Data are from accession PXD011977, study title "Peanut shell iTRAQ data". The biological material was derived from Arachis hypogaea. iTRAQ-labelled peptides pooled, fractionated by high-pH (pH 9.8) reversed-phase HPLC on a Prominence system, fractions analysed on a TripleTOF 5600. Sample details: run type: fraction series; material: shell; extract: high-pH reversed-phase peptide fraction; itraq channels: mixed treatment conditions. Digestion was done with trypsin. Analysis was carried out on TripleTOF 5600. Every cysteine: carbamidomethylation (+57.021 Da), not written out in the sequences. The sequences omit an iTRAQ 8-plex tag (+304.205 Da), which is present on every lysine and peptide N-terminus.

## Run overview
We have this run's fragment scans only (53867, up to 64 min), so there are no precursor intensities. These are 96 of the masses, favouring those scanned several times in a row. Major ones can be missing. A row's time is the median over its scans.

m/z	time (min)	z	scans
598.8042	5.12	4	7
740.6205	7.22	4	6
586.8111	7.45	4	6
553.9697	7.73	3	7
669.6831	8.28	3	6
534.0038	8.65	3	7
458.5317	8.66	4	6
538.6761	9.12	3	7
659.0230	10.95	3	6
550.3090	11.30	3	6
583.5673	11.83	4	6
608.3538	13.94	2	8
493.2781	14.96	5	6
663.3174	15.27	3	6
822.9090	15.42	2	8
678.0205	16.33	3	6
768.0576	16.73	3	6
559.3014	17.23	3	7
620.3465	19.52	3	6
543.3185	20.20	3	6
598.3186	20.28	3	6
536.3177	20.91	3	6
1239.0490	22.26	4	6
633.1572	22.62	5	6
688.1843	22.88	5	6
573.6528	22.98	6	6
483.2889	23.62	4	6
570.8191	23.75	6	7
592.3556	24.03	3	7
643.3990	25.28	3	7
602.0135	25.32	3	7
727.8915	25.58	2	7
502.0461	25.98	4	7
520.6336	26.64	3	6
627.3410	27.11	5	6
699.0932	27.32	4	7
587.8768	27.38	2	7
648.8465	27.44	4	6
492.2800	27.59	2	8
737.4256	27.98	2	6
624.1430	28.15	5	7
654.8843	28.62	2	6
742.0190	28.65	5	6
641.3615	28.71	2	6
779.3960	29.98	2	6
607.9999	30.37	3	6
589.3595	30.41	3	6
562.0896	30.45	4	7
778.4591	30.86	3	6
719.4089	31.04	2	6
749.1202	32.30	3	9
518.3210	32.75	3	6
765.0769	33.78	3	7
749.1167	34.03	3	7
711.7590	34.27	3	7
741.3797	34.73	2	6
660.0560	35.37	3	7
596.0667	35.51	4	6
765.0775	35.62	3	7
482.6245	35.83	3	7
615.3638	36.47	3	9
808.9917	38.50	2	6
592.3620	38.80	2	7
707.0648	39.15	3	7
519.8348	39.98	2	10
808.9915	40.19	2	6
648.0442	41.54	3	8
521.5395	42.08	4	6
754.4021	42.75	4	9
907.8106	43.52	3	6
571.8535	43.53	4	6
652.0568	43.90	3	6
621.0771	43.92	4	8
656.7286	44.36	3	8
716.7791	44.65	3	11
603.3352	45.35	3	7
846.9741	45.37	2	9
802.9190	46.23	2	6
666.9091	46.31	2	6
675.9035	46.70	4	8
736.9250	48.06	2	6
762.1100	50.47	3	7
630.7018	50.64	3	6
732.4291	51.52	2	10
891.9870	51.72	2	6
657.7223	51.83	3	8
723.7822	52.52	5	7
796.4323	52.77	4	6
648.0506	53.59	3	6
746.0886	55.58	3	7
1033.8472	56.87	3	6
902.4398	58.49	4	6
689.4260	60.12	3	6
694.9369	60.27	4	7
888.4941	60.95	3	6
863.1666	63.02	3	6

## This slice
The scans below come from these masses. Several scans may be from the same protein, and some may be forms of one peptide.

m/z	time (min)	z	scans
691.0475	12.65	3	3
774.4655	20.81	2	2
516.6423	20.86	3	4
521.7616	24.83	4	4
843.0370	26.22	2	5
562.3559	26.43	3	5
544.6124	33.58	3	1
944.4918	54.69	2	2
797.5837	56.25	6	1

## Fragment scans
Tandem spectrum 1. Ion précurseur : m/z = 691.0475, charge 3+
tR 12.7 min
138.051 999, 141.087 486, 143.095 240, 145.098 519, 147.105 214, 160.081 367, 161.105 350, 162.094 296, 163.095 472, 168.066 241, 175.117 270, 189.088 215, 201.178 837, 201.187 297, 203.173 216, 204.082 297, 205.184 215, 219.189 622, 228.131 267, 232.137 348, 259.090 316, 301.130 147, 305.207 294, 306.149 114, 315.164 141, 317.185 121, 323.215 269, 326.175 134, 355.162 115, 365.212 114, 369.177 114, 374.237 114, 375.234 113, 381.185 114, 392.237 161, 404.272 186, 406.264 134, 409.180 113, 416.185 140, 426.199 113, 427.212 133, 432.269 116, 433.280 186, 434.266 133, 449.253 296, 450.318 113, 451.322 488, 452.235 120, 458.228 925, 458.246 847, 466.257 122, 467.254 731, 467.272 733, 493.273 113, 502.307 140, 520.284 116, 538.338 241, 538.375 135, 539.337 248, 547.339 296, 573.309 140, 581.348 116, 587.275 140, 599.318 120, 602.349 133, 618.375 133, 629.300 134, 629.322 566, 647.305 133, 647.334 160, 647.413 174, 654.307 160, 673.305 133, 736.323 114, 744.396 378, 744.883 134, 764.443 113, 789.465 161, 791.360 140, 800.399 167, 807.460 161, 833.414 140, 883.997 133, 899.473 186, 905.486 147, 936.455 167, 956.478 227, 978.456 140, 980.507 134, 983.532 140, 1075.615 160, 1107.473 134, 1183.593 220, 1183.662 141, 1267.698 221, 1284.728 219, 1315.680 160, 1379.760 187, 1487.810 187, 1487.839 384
Ion assignments:
175.117 → y1+
232.137 → y2+
433.280 → b2++
458.228 → y4+
538.338 → b4-H2O++
547.339 → b4++
736.323 → y6+
807.460 → b8++
978.456 → y8+
1107.473 → y9+
Hits:
1) KQVEIEYDPEGR [0.90]

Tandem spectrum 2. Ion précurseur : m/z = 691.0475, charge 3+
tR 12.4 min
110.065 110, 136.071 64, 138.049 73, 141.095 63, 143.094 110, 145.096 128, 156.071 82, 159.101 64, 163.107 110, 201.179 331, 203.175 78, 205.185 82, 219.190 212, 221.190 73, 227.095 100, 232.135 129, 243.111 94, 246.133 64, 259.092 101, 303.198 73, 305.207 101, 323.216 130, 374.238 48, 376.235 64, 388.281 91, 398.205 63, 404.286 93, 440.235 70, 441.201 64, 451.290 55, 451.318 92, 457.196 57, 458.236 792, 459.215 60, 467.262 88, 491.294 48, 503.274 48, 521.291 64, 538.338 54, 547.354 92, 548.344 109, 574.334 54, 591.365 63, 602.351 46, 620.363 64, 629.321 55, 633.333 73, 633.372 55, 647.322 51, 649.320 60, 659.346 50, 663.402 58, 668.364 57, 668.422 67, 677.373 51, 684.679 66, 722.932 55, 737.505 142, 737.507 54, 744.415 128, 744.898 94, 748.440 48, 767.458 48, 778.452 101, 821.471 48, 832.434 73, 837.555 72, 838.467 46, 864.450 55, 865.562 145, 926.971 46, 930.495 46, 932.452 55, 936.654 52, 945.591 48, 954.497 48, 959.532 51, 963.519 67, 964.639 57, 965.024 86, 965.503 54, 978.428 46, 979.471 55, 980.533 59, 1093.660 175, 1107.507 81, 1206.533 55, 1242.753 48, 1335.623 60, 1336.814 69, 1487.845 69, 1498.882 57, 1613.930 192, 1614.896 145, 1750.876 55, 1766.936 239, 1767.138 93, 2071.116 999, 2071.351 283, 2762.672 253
Ion assignments:
441.201 → y4-NH3+
458.236 → y4+
538.338 → b4-H2O++
547.354 → b4++
737.507 → b1+
865.562 → b2+
936.654 → a3+
964.639 → b3+
1107.507 → y9+
1498.882 → b7+
1613.930 → b8+
Hits:
1) KQVEIEYDPEGR [0.98]

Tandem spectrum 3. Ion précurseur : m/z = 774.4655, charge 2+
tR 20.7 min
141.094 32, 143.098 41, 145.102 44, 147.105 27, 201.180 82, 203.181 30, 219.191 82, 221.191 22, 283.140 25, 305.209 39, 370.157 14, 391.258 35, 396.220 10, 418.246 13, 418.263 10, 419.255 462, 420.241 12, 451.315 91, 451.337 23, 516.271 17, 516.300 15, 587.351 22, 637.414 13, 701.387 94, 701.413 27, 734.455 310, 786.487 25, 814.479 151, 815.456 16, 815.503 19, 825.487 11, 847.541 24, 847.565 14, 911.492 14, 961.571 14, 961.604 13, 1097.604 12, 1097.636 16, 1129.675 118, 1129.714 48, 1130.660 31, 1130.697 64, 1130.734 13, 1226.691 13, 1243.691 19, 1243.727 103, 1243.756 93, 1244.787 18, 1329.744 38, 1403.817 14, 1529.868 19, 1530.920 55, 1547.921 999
Ion assignments:
283.140 → internal PAN
391.258 → a1+
419.255 → b1+
451.315 → y1+
516.300 → b2+
587.351 → b3+
701.387 → b4+
734.455 → y3+
814.479 → b5+
847.541 → y4+
961.571 → y5+
1097.604 → b7+
1129.675 → y7+
1547.921 → precursor+
Hits:
1) NPANLPWK [0.99]

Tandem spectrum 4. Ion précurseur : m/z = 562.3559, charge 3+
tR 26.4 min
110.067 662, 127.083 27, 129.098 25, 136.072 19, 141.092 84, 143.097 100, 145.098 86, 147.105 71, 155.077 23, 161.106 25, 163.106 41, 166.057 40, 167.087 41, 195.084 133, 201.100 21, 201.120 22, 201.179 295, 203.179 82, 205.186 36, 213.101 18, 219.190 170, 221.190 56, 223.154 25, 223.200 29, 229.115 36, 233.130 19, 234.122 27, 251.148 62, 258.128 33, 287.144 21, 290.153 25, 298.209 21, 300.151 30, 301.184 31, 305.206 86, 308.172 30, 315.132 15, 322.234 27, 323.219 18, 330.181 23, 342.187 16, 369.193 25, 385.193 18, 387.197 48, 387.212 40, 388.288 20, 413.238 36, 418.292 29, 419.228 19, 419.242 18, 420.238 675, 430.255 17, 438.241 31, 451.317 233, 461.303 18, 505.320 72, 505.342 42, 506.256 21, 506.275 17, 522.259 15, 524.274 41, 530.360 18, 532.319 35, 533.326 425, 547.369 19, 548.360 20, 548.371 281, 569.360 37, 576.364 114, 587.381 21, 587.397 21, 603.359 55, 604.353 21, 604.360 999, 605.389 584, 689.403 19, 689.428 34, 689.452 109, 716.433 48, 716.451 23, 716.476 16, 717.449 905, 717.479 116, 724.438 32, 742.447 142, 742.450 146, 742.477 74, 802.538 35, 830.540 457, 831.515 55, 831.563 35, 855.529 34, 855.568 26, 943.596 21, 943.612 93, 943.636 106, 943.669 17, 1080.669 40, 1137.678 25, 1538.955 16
Ion assignments:
223.154 → internal IH-CO
251.148 → internal IH
308.172 → internal IHG
420.238 → b1+
451.317 → y1+
505.320 → a2+
530.360 → y2-H2O+
533.326 → b2+
548.371 → y2+
569.360 → b8++
576.364 → a3+
587.381 → y3-H2O+
604.360 → b3+
605.389 → y3+
689.452 → a4+
717.449 → b4+
724.438 → y4-H2O+
742.450 → y4+
802.538 → a5+
830.540 → b5+
855.529 → y5+
943.612 → b6+
1080.669 → b7+
1137.678 → b8+
Hits:
1) DLALIIHGPK [0.99]

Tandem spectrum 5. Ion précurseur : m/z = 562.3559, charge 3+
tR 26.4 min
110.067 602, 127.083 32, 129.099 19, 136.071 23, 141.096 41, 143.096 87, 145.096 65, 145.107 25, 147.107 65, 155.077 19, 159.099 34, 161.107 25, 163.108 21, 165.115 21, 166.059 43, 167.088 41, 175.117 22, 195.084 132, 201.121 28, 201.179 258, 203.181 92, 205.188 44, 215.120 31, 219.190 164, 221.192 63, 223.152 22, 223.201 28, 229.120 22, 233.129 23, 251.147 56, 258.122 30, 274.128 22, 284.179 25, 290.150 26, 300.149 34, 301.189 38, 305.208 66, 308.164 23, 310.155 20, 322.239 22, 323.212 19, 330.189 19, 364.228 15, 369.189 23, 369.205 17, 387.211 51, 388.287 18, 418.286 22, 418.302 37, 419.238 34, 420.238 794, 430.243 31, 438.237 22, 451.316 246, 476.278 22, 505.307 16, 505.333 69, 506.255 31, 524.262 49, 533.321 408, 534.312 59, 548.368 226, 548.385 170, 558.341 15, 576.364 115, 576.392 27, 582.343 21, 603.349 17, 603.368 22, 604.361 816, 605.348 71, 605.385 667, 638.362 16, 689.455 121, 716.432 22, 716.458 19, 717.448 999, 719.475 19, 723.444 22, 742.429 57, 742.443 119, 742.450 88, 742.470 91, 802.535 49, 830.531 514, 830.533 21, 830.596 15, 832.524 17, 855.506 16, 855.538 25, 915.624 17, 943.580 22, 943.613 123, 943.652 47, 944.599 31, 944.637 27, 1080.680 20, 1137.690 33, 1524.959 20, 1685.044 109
Same precursor as scan 4 and at about the same time. Recurring here: scan 4's b6+, b7+, b8+, y1+, y2+, y3+, y4+ and y5+.
Ion assignments:
251.147 → internal IH
420.238 → b1+
451.316 → y1+
505.333 → a2+
533.321 → b2+
548.368 → y2+
576.364 → a3+
604.361 → b3+
605.385 → y3+
717.448 → b4+
742.450 → y4+
802.535 → a5+
830.531 → b5+
855.538 → y5+
943.613 → b6+
1080.680 → b7+
1137.690 → b8+
1685.044 → precursor+
Hits:
1) DLALIIHGPK [0.99]

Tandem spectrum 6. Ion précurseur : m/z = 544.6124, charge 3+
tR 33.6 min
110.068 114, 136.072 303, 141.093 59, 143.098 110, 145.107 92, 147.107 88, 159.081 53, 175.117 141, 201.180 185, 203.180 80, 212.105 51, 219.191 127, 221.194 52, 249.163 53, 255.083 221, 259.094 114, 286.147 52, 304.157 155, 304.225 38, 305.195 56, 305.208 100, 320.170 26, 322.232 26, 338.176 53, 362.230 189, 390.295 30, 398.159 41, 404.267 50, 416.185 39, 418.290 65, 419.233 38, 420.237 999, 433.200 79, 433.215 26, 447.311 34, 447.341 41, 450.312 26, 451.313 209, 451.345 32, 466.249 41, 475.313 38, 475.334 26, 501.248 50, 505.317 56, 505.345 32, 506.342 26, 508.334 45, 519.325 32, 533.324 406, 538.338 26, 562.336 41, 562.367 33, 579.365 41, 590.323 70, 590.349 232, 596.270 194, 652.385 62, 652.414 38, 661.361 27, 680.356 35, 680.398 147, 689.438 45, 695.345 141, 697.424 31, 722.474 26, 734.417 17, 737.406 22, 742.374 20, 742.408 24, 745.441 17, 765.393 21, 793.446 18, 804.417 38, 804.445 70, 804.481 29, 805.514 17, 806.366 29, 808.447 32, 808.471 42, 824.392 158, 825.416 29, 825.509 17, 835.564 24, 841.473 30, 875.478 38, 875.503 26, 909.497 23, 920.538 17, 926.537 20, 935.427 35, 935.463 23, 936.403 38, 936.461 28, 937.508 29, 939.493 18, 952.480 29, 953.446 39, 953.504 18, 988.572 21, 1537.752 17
Ion assignments:
175.117 → y1+
286.147 → y2-H2O+
304.157 → y2+
416.185 → y3-NH3+
420.237 → b1+
433.200 → y3+
533.324 → b2+
596.270 → y4+
652.385 → a3+
680.398 → b3+
695.345 → y5+
806.366 → y6-H2O+
808.447 → b4+
824.392 → y6+
909.497 → a5+
935.427 → y7-NH3+
937.508 → b5+
Hits:
1) DIFQEVYEER [0.99]

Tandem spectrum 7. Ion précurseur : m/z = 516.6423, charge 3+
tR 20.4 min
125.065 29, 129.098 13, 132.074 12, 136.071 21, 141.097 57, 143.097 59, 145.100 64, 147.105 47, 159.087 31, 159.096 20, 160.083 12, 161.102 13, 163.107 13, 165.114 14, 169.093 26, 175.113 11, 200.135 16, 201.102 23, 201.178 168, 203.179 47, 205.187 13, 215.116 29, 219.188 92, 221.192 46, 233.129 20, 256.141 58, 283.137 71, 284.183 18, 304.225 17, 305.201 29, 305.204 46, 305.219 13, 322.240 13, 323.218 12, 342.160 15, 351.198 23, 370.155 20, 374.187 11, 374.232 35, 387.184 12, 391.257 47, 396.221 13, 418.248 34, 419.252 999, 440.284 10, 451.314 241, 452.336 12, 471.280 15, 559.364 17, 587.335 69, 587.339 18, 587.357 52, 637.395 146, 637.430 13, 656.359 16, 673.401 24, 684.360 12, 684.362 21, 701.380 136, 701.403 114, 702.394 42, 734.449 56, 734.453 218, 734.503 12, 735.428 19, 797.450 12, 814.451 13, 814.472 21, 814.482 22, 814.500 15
The same neutral mass as scan 3, in a different charge state and at about the same time. The peaks in common include scan 3's b1+, b3+, b4+, b5+, y1+ and y3+.
Ion assignments:
283.137 → internal PAN
391.257 → a1+
396.221 → internal PANL
419.252 → b1+
451.314 → y1+
587.339 → b3+
637.395 → y2+
684.362 → b4-NH3+
701.380 → b4+
734.449 → y3+
797.450 → b5-NH3+
814.472 → b5+
Hits:
1) NPANLPWK [0.99]

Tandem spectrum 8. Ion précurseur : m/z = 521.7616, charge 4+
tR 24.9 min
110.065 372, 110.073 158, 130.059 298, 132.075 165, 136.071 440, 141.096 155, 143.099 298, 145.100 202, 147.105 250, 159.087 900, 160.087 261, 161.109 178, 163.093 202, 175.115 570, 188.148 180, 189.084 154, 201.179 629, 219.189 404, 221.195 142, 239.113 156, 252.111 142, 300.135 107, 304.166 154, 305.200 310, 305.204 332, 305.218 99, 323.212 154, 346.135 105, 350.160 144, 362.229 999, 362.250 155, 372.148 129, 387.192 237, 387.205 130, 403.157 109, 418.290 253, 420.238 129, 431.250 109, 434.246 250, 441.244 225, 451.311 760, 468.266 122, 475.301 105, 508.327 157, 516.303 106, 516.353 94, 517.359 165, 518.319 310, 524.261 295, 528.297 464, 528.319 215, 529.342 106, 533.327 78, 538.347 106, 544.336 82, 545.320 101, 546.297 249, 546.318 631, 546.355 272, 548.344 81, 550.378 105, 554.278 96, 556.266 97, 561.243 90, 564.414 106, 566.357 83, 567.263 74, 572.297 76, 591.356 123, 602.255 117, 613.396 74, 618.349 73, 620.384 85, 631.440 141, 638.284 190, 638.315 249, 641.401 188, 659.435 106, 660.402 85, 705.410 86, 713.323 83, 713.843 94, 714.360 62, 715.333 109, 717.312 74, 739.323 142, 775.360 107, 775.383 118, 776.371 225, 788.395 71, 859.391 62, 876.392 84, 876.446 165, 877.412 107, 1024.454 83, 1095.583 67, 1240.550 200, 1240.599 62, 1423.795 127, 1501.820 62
Ion assignments:
110.073 → Imm-H
362.229 → b1+
387.205 → y3+
518.319 → a3+
524.261 → y4+
546.318 → b3+
641.401 → b4-H2O+
713.323 → y11++
775.360 → y6+
859.391 → y7-NH3+
876.392 → y7+
Hits:
1) GPSIWDTFTHNHPDR [0.99]

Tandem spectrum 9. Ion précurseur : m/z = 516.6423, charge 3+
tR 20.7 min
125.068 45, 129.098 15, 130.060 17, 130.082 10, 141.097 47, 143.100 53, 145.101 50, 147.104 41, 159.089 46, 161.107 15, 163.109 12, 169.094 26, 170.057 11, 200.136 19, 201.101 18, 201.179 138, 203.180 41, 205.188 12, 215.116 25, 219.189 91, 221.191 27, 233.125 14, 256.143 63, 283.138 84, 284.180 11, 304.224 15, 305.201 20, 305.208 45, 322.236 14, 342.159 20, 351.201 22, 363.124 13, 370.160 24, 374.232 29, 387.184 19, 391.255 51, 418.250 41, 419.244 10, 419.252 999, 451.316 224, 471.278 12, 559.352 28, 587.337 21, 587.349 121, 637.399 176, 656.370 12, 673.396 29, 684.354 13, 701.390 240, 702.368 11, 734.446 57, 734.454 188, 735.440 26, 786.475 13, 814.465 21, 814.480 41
Same precursor as scan 7 and at about the same time. The peaks in common include that scan's b1+, b3+, b4+, b5+, y1+, y2+ and y3+.
Ion assignments:
283.138 → internal PAN
391.255 → a1+
419.252 → b1+
451.316 → y1+
559.352 → a3+
587.349 → b3+
637.399 → y2+
673.396 → a4+
684.354 → b4-NH3+
701.390 → b4+
734.454 → y3+
786.475 → a5+
814.465 → b5+
Hits:
1) NPANLPWK [0.99]

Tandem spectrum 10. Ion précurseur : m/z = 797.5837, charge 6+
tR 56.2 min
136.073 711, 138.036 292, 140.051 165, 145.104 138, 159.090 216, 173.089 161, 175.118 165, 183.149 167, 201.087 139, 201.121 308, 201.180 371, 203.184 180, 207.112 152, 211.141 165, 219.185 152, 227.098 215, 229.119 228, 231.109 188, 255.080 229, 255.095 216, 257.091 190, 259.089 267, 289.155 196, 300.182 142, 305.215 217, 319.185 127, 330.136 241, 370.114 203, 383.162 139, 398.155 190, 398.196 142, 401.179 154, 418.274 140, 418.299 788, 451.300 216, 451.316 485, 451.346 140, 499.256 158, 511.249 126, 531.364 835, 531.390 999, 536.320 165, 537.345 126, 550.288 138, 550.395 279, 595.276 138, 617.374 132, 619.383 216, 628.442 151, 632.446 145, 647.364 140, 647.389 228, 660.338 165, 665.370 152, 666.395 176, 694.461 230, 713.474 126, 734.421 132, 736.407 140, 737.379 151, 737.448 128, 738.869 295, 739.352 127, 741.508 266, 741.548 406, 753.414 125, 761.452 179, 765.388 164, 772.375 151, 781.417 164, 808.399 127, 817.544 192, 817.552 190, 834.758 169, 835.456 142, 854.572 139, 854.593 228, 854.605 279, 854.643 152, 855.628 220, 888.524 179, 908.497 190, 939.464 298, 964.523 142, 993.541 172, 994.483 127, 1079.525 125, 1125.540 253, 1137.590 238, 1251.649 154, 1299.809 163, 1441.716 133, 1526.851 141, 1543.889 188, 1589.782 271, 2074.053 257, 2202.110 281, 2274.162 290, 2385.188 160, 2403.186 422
Ion assignments:
136.073 → Imm-Y
175.118 → y1+
305.215 → whole tag
418.299 → b1+
531.390 → b2+
628.442 → b3+
666.395 → y8++
741.508 → b4+
817.552 → y4+
834.758 → y19+++
854.605 → b5+
908.497 → y13++
1137.590 → y17++
1251.649 → y19++
1299.809 → b9+
1526.851 → y10-NH3+
1543.889 → y10+
2074.053 → y15+
2274.162 → y17+
2385.188 → y18-H2O+
2403.186 → y18+
Hits:
1) LIPILLSNMAYADDDESLVEAEEEGSQPDRDQDLKPR [0.90]

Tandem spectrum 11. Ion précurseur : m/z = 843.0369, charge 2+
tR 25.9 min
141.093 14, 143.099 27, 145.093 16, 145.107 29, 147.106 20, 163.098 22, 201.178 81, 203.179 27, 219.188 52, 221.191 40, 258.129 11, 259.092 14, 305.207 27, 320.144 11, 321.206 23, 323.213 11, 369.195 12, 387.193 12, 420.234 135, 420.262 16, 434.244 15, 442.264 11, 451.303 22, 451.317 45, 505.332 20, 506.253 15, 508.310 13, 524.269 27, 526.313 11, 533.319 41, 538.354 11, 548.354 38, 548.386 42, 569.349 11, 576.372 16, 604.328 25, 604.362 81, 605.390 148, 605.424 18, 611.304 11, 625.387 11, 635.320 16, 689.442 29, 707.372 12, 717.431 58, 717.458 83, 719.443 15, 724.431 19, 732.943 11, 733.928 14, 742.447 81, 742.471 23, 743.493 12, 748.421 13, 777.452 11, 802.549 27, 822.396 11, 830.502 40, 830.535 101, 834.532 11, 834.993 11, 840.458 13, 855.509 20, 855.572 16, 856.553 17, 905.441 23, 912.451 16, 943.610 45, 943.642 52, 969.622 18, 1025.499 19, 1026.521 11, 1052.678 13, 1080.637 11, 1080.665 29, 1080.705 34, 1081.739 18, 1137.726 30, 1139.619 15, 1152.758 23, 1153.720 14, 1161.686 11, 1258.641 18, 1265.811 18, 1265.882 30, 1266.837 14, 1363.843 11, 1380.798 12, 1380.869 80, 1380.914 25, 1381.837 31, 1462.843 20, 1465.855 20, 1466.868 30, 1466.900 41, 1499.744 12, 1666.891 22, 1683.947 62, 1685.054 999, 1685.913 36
The same neutral mass as scan 4, at another charge. Recurring here: scan 4's b4+, b5+, b6+, b7+, b8++, y1+, y3+ and y4+.
Ion assignments:
420.234 → b1+
451.317 → y1+
505.332 → a2+
533.319 → b2+
569.349 → b8++
576.372 → a3+
604.362 → b3+
605.390 → y3+
717.458 → b4+
742.447 → y4+
830.535 → b5+
834.532 → precursor-NH3++
943.610 → b6+
1052.678 → a7+
1080.665 → b7+
1152.758 → y8+
1265.811 → y9+
1685.054 → precursor+
Hits:
1) DLALIIHGPK [0.99]

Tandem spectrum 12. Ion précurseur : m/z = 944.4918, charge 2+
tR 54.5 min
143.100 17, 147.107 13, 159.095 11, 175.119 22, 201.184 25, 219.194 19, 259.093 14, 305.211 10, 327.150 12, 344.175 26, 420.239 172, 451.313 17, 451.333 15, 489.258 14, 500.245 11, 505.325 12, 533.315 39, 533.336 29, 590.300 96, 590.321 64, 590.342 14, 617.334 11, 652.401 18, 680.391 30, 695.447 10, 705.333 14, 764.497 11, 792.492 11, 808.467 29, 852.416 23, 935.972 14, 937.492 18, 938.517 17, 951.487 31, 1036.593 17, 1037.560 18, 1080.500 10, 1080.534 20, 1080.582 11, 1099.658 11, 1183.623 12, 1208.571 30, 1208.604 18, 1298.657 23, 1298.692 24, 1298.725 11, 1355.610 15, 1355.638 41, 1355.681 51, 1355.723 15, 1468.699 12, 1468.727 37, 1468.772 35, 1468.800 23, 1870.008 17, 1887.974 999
Ion assignments:
175.119 → y1+
305.211 → whole tag
344.175 → y2-NH3+
420.239 → b1+
489.258 → y3+
505.325 → a2+
533.315 → b2+
590.300 → y4+
652.401 → a3+
680.391 → b3+
705.333 → y5+
935.972 → precursor-NH3++
937.492 → b5+
1080.500 → y8+
1183.623 → b7+
1208.571 → y9+
1298.657 → b8+
1355.638 → y10+
1468.727 → y11+
Hits:
1) DIFQEVFDTQWR [0.99]

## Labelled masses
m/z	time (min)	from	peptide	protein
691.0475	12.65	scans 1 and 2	KQVEIEYDPEGR	4-(cytidine 5'-diphospho)-2-C-methyl-D-erythritol kinase (A0A445CBS5)
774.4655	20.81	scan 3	NPANLPWK	Glyceraldehyde-3-phosphate dehydrogenase (F8UX79)
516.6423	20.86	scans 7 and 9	NPANLPWK	Glyceraldehyde-3-phosphate dehydrogenase (F8UX79)
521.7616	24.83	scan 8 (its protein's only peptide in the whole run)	GPSIWDTFTHNHPDR	Beta-glucosidase (A0A445C024) (rests on one peptide)
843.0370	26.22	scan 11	DLALIIHGPK	a variant or close relative of Isocitrate dehydrogenase [NADP] (A0A445CF97)
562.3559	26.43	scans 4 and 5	DLALIIHGPK	a variant or close relative of Isocitrate dehydrogenase [NADP] (A0A445CF97)
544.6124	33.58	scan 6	DIFQEVYEER	a variant or close relative of Isocitrate dehydrogenase [NADP] (A0A445CF97)
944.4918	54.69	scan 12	DIFQEVFDTQWR	Isocitrate dehydrogenase [NADP] (A0A445CF97)
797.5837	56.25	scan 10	LIPILLSNMAYADDDESLVEAEEEGSQPDRDQDLKPR	Importin N-terminal domain-containing protein (A0A444XUK2)

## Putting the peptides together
- Scans 4, 5, 6, 11 and 12: 3 peptides of Isocitrate dehydrogenase [NADP] (Ahy_A07g036106, A0A445CF97) or of its close relatives.